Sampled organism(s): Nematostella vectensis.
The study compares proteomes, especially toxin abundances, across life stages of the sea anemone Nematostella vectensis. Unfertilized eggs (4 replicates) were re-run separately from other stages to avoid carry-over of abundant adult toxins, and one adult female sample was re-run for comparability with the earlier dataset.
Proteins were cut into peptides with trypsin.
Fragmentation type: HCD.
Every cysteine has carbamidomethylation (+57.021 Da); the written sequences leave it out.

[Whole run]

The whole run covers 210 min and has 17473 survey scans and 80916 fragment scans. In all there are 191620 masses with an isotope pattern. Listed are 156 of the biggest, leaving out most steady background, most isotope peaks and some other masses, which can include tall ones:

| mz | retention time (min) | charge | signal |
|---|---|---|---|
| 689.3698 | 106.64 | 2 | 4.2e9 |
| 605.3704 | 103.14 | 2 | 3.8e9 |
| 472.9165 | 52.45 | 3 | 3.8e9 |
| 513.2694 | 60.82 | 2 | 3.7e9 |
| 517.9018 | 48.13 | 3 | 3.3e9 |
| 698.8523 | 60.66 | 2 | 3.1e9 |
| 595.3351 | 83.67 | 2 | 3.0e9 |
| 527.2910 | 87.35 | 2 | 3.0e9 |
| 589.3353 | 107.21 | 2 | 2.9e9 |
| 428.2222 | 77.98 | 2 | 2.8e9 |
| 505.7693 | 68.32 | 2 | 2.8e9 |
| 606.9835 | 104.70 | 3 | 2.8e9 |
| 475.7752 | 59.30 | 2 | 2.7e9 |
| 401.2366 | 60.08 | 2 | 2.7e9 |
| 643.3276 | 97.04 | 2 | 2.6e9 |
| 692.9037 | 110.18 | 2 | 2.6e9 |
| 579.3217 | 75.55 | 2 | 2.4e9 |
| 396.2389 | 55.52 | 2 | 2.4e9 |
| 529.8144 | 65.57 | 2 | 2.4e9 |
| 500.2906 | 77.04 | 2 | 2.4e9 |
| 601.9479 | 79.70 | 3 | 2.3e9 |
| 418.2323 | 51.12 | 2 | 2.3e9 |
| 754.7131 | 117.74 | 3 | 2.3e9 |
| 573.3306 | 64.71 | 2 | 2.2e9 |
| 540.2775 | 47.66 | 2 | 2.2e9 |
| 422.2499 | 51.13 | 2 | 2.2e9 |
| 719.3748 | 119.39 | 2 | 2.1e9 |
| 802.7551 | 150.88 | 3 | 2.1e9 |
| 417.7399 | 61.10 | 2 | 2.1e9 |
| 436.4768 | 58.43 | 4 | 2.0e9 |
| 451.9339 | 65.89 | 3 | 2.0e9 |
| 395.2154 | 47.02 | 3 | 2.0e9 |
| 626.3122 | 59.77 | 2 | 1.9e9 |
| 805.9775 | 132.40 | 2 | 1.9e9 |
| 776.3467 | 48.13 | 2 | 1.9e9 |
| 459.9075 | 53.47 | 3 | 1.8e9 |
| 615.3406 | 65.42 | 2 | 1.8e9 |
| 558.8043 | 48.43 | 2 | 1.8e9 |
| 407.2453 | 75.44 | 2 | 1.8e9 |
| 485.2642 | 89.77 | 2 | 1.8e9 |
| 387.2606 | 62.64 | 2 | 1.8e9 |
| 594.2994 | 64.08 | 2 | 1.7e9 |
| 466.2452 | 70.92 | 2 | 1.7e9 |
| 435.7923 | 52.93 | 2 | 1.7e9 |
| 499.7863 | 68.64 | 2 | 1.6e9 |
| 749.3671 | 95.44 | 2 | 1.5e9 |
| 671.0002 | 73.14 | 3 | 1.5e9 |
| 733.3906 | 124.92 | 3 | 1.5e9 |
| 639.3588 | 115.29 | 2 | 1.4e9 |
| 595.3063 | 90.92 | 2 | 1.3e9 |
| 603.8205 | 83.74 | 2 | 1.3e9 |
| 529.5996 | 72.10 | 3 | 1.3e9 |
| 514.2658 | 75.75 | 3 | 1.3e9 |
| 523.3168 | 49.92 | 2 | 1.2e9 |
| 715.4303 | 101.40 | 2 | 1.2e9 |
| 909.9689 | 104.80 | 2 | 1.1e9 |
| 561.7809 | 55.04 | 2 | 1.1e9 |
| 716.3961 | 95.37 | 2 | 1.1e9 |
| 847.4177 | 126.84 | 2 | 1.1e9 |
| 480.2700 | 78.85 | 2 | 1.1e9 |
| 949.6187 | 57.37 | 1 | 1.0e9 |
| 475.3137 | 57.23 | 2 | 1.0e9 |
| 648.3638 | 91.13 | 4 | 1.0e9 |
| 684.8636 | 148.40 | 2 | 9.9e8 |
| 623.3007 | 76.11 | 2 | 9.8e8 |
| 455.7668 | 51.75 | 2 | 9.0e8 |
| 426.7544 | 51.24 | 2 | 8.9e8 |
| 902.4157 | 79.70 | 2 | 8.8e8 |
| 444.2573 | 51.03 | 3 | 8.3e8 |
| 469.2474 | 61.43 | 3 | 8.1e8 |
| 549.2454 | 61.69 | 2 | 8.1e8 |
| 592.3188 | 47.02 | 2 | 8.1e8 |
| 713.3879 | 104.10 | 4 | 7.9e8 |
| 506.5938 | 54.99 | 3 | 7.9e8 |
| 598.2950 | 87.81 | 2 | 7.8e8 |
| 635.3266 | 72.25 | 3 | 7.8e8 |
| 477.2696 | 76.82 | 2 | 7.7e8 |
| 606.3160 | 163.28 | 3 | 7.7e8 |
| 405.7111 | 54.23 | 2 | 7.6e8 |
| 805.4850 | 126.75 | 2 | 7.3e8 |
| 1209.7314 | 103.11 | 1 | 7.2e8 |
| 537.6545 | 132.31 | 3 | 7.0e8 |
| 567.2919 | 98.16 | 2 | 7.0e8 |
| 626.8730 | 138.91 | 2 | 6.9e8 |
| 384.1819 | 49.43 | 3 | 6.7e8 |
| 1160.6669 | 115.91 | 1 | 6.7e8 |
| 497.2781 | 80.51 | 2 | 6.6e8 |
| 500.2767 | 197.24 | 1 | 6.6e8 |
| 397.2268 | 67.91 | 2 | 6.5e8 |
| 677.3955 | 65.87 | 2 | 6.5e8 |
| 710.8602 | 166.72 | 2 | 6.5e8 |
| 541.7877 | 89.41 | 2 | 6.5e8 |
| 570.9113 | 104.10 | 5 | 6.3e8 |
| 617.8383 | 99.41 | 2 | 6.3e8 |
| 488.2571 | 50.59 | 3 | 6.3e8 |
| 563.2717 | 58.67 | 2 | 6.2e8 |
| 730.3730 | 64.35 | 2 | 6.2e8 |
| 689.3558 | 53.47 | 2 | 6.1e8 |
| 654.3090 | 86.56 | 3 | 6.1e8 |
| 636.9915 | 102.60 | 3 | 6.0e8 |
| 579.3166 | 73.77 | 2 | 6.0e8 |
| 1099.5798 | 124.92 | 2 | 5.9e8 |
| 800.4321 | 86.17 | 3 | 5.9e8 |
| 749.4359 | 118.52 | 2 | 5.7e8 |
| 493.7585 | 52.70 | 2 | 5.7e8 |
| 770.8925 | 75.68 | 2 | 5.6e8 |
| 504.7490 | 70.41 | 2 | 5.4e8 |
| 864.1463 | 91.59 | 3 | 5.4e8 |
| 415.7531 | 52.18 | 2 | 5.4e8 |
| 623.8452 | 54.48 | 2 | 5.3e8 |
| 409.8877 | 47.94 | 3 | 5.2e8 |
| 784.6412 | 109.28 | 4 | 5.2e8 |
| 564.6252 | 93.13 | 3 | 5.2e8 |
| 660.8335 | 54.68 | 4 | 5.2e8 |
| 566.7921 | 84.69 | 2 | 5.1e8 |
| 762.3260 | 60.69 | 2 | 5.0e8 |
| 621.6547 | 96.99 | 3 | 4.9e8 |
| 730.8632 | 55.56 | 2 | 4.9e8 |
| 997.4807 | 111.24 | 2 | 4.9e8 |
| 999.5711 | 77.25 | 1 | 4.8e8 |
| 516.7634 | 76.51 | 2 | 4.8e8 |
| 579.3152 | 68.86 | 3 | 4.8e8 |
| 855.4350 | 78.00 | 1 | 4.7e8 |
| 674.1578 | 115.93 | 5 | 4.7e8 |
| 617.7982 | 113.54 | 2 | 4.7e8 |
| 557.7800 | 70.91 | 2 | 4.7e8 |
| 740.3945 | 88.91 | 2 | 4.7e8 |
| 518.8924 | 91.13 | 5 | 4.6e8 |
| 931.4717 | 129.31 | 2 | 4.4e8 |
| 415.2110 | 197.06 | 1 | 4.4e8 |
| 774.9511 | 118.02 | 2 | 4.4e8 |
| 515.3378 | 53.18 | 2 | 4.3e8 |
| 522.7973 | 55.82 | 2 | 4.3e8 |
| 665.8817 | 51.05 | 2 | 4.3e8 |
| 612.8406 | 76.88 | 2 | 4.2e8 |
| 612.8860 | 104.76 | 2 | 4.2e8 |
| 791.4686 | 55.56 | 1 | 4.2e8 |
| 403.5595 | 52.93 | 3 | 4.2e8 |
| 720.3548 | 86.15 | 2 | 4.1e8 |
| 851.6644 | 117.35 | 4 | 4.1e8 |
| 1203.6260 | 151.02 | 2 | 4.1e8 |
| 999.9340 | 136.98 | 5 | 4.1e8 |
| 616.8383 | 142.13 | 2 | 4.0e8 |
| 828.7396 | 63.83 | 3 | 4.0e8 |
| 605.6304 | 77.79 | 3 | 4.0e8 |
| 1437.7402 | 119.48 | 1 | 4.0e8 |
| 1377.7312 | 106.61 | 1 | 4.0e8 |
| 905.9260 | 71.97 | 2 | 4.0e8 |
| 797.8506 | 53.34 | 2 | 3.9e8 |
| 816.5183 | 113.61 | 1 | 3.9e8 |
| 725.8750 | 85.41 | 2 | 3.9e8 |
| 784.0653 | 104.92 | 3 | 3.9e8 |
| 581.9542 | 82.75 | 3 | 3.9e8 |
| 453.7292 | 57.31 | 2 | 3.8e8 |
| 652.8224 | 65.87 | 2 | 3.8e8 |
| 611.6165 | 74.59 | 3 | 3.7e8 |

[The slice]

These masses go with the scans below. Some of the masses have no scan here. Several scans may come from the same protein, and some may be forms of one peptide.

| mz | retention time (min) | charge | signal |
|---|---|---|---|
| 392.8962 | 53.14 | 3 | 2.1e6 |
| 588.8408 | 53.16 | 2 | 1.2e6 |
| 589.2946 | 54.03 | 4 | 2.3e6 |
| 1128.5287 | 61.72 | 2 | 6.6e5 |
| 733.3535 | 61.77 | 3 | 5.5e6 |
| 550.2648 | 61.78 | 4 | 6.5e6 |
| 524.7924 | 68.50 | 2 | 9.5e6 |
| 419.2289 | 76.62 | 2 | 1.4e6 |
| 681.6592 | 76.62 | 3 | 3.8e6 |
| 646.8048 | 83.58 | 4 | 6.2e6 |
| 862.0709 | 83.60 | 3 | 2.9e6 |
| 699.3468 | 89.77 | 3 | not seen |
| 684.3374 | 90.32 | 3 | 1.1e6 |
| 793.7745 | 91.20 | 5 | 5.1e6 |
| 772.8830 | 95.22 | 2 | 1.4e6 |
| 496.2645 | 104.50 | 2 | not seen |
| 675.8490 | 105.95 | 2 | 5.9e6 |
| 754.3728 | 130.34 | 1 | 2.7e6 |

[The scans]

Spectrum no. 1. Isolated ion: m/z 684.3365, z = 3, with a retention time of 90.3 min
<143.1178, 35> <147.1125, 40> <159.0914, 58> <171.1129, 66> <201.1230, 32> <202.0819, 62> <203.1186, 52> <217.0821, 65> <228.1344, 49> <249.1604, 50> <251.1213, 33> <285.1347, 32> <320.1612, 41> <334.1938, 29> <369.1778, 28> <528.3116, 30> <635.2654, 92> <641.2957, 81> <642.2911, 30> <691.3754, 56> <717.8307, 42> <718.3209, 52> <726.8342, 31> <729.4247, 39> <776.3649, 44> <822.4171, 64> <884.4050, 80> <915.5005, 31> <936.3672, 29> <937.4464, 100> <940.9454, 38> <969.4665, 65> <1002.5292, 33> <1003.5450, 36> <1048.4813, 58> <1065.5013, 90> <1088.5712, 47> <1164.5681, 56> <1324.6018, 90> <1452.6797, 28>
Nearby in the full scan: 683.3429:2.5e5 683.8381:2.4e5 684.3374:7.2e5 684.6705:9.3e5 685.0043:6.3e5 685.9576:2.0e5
Interpretation: LGLSEVQCVQDMYN(-nh3)GVKK, 0.70; or anything else, 0.30
Protein: Three-domain arginine kinase (I0FXI8), if the peptide is right
Annotation:
143.1178  a2
147.1125  y1
171.1129  b2
201.1230  internal LS
217.0821  internal SE
228.1344  internal VQ
528.3116  y5
691.3754  y6
717.8307  y12-H2O²⁺
718.3209  y12-NH3²⁺
726.8342  y12²⁺
776.3649  y13²⁺
822.4171  y7
884.4050  y15²⁺
937.4464  y8
940.9454  y16²⁺
969.4665  y17²⁺
1048.4813  y9-NH3
1065.5013  y9
1164.5681  y10
1324.6018  y11

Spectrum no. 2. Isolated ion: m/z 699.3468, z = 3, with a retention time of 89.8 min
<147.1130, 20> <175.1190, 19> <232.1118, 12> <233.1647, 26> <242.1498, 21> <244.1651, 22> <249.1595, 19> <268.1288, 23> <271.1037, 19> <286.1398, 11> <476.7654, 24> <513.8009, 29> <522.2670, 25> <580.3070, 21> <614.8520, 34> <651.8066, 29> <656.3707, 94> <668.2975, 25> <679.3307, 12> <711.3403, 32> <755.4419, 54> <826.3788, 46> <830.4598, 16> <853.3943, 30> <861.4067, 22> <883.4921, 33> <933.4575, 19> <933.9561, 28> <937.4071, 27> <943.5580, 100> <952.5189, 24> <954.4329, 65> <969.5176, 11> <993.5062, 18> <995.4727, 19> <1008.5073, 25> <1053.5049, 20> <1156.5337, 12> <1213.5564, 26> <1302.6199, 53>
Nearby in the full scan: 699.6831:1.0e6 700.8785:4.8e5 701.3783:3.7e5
Interpretation: RLGLSEVQCVQDMYNGVK, 0.99
Protein: Three-domain arginine kinase (I0FXI8)
Annotation:
147.1130  y1
522.2670  b9²⁺
580.3070  y5
656.3707  b6
711.3403  y6
755.4419  b7
826.3788  y7
883.4921  b8
937.4071  y8-NH3
954.4329  y8
1053.5049  y9
1213.5564  y10

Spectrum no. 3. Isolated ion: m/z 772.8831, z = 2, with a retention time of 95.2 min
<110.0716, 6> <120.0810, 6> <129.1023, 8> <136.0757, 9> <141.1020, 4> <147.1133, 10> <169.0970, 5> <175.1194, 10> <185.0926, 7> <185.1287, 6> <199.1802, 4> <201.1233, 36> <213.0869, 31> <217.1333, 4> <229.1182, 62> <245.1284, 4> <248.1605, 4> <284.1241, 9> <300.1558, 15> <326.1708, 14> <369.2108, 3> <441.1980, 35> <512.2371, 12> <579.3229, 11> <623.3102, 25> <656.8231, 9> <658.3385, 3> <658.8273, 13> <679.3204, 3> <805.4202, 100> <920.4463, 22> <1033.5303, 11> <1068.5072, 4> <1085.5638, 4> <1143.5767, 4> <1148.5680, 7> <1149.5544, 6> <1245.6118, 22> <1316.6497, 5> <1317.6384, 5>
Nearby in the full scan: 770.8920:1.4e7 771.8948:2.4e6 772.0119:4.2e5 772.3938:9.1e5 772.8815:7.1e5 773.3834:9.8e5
Interpretation: VEAPDLDPEGSFIR, 0.99
Protein: Three-domain arginine kinase (I0FXI8)
Annotation:
120.0810  immonium F
141.1020  internal AP-CO
169.0970  internal AP
175.1194  y1
185.0926  internal PD-CO
201.1233  a2
213.0869  internal PD
229.1182  b2
284.1241  internal APD
300.1558  b3
326.1708  internal PDL
441.1980  internal PDLD
512.2371  b5
579.3229  y5
623.3102  y11²⁺
658.8273  y12²⁺
805.4202  y7
920.4463  y8
1033.5303  y9
1148.5680  y10
1245.6118  y11
1316.6497  y12

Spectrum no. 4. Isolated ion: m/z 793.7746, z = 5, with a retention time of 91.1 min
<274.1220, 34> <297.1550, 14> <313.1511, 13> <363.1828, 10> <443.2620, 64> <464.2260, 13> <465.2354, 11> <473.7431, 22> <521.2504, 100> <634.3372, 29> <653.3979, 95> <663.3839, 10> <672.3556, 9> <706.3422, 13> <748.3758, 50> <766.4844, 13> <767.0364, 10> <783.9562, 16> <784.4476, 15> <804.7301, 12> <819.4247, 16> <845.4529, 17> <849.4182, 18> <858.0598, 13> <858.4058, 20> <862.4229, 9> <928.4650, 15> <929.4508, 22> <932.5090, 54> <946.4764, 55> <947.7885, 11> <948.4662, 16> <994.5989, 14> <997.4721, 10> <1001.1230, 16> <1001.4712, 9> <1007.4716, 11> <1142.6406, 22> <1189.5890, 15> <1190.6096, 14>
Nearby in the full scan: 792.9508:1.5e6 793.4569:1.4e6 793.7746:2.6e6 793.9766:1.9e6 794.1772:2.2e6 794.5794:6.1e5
Interpretation: LCTAVNEIDKQLGFQHTEEHGYLSSCPTNLGTGMR as its M+1 isotope, 0.60; or anything else, 0.40
Protein: Three-domain arginine kinase (I0FXI8), if the peptide is right
Annotation:
274.1220  b2
313.1511  internal PTN
363.1828  y3
464.2260  y4
465.2354  y9-NH3²⁺
473.7431  y9²⁺
521.2504  y5
634.3372  y6
748.3758  y7
849.4182  y8
928.4650  y9-H2O
929.4508  y9-NH3
946.4764  y9

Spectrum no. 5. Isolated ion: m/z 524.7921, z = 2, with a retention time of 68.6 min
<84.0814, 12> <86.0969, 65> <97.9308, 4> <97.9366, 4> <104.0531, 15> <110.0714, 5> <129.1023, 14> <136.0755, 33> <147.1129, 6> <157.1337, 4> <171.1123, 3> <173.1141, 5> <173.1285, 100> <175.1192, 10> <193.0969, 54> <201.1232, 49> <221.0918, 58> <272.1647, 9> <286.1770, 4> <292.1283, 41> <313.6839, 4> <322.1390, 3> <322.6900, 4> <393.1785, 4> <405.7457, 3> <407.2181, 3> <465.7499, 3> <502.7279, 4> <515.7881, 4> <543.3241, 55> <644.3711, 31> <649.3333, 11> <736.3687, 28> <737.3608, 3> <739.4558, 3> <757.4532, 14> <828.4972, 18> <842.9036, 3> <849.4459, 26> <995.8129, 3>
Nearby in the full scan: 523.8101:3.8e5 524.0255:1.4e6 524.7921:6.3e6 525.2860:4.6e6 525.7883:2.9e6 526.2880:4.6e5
Interpretation: GYALTPGLTR, 0.99
Protein: Three-domain arginine kinase (I0FXI8)
Annotation:
86.0969  immonium L/I
136.0755  immonium Y
171.1123  internal GL
175.1192  y1
193.0969  a2
221.0918  b2
272.1647  y5²⁺
286.1770  internal ALT
292.1283  b3
313.6839  y6-H2O²⁺
322.6900  y6²⁺
405.7457  y8-H2O²⁺
515.7881  precursor-H2O²⁺
543.3241  y5
644.3711  y6
757.4532  y7
828.4972  y8

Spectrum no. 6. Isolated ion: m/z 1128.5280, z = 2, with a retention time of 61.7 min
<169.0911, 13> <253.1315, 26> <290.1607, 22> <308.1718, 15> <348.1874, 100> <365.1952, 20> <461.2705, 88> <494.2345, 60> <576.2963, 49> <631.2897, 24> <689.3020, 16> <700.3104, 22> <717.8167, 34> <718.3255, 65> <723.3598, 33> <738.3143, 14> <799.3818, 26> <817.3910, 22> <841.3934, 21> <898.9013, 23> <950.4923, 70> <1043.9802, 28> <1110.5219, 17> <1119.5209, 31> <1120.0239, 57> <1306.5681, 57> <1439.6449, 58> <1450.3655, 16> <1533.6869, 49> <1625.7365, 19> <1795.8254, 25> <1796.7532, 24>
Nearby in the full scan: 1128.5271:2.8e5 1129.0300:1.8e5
Interpretation: GIHGEHSVSTGEDAGVFDISNK, 0.99
Protein: Three-domain arginine kinase (I0FXI8)
Annotation:
290.1607  b3-H2O
308.1718  b3
348.1874  y3
365.1952  b4
461.2705  y4
494.2345  b5
576.2963  y5
631.2897  b6
689.3020  b14²⁺
700.3104  b7-H2O
717.8167  b15²⁺
718.3255  b7
723.3598  y6
799.3818  b8-H2O
817.3910  b8
950.4923  y9
1119.5209  precursor-H2O²⁺
1120.0239  precursor-NH3²⁺
1306.5681  b13
1439.6449  y14
1533.6869  b16

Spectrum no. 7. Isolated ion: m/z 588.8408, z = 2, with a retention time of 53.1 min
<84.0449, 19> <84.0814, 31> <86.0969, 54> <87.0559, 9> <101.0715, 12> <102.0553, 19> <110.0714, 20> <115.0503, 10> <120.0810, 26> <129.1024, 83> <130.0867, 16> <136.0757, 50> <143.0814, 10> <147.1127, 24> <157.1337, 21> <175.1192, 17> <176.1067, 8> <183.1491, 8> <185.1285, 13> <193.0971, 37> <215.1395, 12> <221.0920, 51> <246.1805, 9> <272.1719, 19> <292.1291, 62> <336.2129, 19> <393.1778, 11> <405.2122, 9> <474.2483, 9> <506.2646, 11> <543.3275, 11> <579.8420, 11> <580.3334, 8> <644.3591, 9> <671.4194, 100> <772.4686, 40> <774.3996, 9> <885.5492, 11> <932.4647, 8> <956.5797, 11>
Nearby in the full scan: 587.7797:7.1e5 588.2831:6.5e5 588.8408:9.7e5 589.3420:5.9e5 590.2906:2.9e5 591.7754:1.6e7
Compared with scan 5, the neutral mass is about 128.10 Da heavier. The peaks in common include that scan's b2 and b3. Moved by the same mass, divided by the ion's charge: scan 5's y5 to 671.4194 (y6 here), y5²⁺ to 336.2129 (y6²⁺ here), y6 to 772.4686 (y7 here), y7 to 885.5492 (y8 here), y8 to 956.5797 (y9 here).
Interpretation: GYALTPGLTRK, 0.99
Protein: Three-domain arginine kinase (I0FXI8)
Annotation:
84.0814  immonium K-NH3
86.0969  immonium L/I
129.1024  y1-H2O
130.0867  y1-NH3
136.0757  immonium Y
147.1127  y1
157.1337  internal AL-CO
185.1285  internal AL
193.0971  a2
215.1395  internal LT
221.0920  b2
292.1291  b3
336.2129  y6²⁺
405.2122  b4
506.2646  b5
671.4194  y6
772.4686  y7
885.5492  y8
956.5797  y9

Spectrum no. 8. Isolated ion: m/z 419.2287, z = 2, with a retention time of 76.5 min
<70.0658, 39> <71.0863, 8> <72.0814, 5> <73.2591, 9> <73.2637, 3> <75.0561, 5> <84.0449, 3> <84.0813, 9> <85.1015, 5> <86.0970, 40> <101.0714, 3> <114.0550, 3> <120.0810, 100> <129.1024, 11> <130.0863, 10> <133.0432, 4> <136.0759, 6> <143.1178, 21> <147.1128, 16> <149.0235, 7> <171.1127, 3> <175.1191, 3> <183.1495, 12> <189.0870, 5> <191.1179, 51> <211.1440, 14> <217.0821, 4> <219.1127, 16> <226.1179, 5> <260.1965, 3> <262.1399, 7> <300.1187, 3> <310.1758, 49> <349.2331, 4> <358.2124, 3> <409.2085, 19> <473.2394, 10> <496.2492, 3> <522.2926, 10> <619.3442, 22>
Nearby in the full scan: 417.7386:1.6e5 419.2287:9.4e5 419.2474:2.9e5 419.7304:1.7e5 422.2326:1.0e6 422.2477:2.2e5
Interpretation: FAPLFDK, 0.98
Protein: Three-domain arginine kinase (I0FXI8)
Annotation:
70.0658  immonium P
84.0813  immonium K-NH3
86.0970  immonium L/I
120.0810  immonium F
129.1024  y1-H2O
130.0863  y1-NH3
147.1128  y1
183.1495  internal PL-CO
191.1179  a2
211.1440  internal PL
219.1127  b2
262.1399  y2
310.1758  y5²⁺
358.2124  internal PLF
409.2085  y3
473.2394  internal PLFD
522.2926  y4
619.3442  y5

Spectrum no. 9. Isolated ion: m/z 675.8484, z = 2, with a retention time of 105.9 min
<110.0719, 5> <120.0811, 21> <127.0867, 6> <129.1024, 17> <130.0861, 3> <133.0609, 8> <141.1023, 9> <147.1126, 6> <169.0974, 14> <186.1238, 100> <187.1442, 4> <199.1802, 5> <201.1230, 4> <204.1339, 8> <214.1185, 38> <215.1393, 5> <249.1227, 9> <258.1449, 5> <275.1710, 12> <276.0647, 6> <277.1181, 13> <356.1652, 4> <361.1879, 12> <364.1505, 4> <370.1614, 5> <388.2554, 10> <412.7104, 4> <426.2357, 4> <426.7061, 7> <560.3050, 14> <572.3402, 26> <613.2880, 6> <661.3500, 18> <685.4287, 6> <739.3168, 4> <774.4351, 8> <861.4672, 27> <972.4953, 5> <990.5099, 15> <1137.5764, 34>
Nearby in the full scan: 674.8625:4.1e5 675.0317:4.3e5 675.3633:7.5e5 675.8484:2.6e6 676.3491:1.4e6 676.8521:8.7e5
Interpretation: NVFESLTGDLAGK, 0.99
Protein: Three-domain arginine kinase (I0FXI8)
Annotation:
120.0811  immonium F
129.1024  y1-H2O
130.0861  y1-NH3
147.1126  y1
186.1238  a2
187.1442  internal LT-CO
201.1230  internal SL
204.1339  y2
214.1185  b2
215.1393  internal LT
249.1227  internal FE-CO
258.1449  y3-NH3
275.1710  y3
277.1181  internal FE
361.1879  b3
364.1505  internal FES
388.2554  y4
560.3050  y6
661.3500  y7
774.4351  y8
861.4672  y9
972.4953  y10-H2O
990.5099  y10
1137.5764  y11

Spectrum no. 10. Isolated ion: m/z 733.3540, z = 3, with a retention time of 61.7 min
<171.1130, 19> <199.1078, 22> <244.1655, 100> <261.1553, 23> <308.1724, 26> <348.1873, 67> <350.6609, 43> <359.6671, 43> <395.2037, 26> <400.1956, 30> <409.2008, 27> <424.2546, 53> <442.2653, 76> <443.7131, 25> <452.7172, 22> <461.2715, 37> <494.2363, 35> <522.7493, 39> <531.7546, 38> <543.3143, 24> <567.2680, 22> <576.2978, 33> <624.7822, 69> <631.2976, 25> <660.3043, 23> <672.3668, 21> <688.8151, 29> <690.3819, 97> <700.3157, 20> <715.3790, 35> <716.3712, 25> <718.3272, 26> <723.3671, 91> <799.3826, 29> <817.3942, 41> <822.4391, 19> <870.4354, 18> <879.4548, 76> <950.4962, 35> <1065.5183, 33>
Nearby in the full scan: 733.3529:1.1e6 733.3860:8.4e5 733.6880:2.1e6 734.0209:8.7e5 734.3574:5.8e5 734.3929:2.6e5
Interpretation: GIHGEHSVSTGADAGVFDISNK, 0.99
Protein: Three-domain arginine kinase (I0FXI8)
Annotation:
171.1130  b2
261.1553  y2
308.1724  b3
348.1873  y3
350.6609  b7-H2O²⁺
359.6671  b7²⁺
400.1956  b8-H2O²⁺
409.2008  b8²⁺
443.7131  b9-H2O²⁺
452.7172  b9²⁺
461.2715  y4
494.2363  b5
522.7493  b11-H2O²⁺
531.7546  b11²⁺
567.2680  b12²⁺
576.2978  y5
624.7822  b13²⁺
631.2976  b6
660.3043  b14²⁺
688.8151  b15²⁺
700.3157  b7-H2O
718.3272  b7
723.3671  y6
799.3826  b8-H2O
817.3942  b8
822.4391  y7
879.4548  y8
950.4962  y9
1065.5183  y10

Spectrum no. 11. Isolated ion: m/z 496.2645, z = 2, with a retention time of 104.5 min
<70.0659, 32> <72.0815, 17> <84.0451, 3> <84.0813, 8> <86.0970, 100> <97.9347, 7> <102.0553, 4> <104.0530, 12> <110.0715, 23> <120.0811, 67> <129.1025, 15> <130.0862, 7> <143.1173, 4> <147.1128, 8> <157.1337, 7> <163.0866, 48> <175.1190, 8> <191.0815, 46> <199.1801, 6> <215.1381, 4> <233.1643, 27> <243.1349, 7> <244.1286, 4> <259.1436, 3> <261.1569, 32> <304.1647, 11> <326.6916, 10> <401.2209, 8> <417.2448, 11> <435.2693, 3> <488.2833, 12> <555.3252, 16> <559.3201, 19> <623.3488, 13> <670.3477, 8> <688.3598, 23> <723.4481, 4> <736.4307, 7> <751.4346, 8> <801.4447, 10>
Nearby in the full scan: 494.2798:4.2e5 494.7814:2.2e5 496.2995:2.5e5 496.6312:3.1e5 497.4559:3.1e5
Interpretation: (carb)-FLEAAGVNK, 0.90
Protein: Three-domain arginine kinase (I0FXI8)
Annotation:
72.0815  immonium V
84.0451  immonium E-H2O
84.0813  immonium K-NH3
86.0970  immonium L/I
102.0553  immonium E
120.0811  immonium F
129.1025  y1-H2O
130.0862  y1-NH3
147.1128  y1
163.0866  a1
191.0815  b1
215.1381  internal LE-CO
243.1349  internal LE
244.1286  y2-NH3
261.1569  y2
304.1647  b2
417.2448  y4
488.2833  y5
559.3201  y6
670.3477  y7-H2O
688.3598  y7
801.4447  y8

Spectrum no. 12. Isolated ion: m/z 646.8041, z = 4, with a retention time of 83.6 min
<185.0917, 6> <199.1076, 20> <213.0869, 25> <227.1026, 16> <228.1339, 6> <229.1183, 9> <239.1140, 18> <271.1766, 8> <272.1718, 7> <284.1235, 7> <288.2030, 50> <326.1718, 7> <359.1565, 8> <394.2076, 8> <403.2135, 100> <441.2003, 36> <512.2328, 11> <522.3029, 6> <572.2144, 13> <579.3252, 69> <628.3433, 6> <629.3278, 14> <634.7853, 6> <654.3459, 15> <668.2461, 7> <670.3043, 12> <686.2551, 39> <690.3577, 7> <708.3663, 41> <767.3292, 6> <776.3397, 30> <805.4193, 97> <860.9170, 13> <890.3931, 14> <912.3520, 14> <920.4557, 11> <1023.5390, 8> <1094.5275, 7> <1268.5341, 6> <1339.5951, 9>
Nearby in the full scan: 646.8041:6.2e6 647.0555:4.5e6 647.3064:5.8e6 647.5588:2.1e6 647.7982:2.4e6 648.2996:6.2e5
Against scan 3, the neutral mass is about 1039.44 Da heavier. Recurring here: scan 3's y5, y7 and y8. Moved by the same mass: scan 3's b3 to 1339.5951 (b12 here).
Interpretation: HTSDMNPEKVEAPDLDPEGSFIR, 0.99
Protein: Three-domain arginine kinase (I0FXI8)
Annotation:
185.0917  internal PD-CO
199.1076  internal PE-CO
213.0869  internal PD
227.1026  internal PE
229.1183  internal VE
239.1140  b2
271.1766  y2-NH3
284.1235  internal APD
288.2030  y2
326.1718  internal PDL
394.2076  y7-H2O²⁺
403.2135  y7²⁺
441.2003  internal PDLD
522.3029  y4
572.2144  b5
579.3252  y5
634.7853  b11²⁺
654.3459  internal PEKVEA
668.2461  b6-H2O
670.3043  b12²⁺
686.2551  b6
690.3577  y6-H2O
708.3663  y6
767.3292  b14-H2O²⁺
776.3397  b14²⁺
805.4193  y7
890.3931  b16²⁺
912.3520  b8
920.4557  y8
1339.5951  b12

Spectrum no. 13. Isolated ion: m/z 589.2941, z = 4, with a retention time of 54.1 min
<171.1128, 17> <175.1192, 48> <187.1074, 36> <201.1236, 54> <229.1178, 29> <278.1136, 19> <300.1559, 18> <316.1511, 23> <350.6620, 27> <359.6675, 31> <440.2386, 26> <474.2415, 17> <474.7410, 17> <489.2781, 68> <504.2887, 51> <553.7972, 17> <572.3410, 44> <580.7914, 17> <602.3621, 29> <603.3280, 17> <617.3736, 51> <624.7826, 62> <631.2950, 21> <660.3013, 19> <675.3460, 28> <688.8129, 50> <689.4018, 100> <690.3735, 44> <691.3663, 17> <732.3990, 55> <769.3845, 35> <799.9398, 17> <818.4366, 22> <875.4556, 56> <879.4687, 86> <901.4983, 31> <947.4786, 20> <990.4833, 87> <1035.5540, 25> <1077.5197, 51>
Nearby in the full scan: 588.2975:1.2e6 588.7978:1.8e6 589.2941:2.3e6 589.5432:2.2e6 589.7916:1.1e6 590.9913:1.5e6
Compared with scan 10, the neutral mass is about 156.11 Da heavier. Shared peaks include scan 10's b2, b6, b7²⁺, b13²⁺, b14²⁺ and b15²⁺. Moved by the same mass: that scan's y3 to 504.2887 (y4 here), y4 to 617.3736 (y5 here), y5 to 732.3990 (y6 here), y6 to 879.4687 (y7 here), y8 to 1035.5540 (y9 here).
Interpretation: GIHGEHSVSTGADAGVFDISNKR, 0.99
Protein: Three-domain arginine kinase (I0FXI8)
Annotation:
171.1128  b2
175.1192  y1
187.1074  internal SV
201.1236  internal IS
229.1178  internal DI
316.1511  b6²⁺
350.6620  b7-H2O²⁺
359.6675  b7²⁺
440.2386  y7²⁺
504.2887  y4
553.7972  y10²⁺
617.3736  y5
624.7826  b13²⁺
631.2950  b6
660.3013  b14²⁺
675.3460  y13²⁺
688.8129  b15²⁺
732.3990  y6
769.3845  y15²⁺
879.4687  y7
1035.5540  y9

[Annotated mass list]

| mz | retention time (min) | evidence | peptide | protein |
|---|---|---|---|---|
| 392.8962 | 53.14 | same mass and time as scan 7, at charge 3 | GYALTPGLTRK | Three-domain arginine kinase (I0FXI8) |
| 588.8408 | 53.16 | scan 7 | GYALTPGLTRK | Three-domain arginine kinase (I0FXI8) |
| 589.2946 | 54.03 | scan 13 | GIHGEHSVSTGADAGVFDISNKR | Three-domain arginine kinase (I0FXI8) |
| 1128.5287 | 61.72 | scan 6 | GIHGEHSVSTGEDAGVFDISNK | Three-domain arginine kinase (I0FXI8) |
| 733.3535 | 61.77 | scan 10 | GIHGEHSVSTGADAGVFDISNK | Three-domain arginine kinase (I0FXI8) |
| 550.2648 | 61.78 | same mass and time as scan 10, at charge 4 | GIHGEHSVSTGADAGVFDISNK | Three-domain arginine kinase (I0FXI8) |
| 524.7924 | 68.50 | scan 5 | GYALTPGLTR | Three-domain arginine kinase (I0FXI8) |
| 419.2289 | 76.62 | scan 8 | FAPLFDK | Three-domain arginine kinase (I0FXI8) |
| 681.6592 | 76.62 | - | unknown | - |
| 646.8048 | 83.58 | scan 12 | HTSDMNPEKVEAPDLDPEGSFIR | Three-domain arginine kinase (I0FXI8) |
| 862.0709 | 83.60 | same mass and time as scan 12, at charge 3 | HTSDMNPEKVEAPDLDPEGSFIR | Three-domain arginine kinase (I0FXI8) |
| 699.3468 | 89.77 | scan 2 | RLGLSEVQCVQDMYNGVK | Three-domain arginine kinase (I0FXI8) |
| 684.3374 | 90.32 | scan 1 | LGLSEVQCVQDMYN(-nh3)GVKK (uncertain) | Three-domain arginine kinase (I0FXI8), if the peptide is right |
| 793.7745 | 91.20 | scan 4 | LCTAVNEIDKQLGFQHTEEHGYLSSCPTNLGTGMR as its M+1 isotope (uncertain) | Three-domain arginine kinase (I0FXI8), if the peptide is right |
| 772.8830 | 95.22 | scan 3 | VEAPDLDPEGSFIR | Three-domain arginine kinase (I0FXI8) |
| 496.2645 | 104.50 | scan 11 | (carb)-FLEAAGVNK | Three-domain arginine kinase (I0FXI8) |
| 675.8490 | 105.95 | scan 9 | NVFESLTGDLAGK | Three-domain arginine kinase (I0FXI8) |
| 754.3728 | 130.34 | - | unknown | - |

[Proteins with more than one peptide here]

- Scans 2, 3, 5, 6, 7, 8, 9, 10, 11, 12 and 13: 11 peptides of Three-domain arginine kinase (I0FXI8). These scans cover residues 329-369, 450-456, 471-493, 526-538, 566-574, 857-867 and 1033-1054 of its 1081 residues. Scans 1 and 4 may belong here too.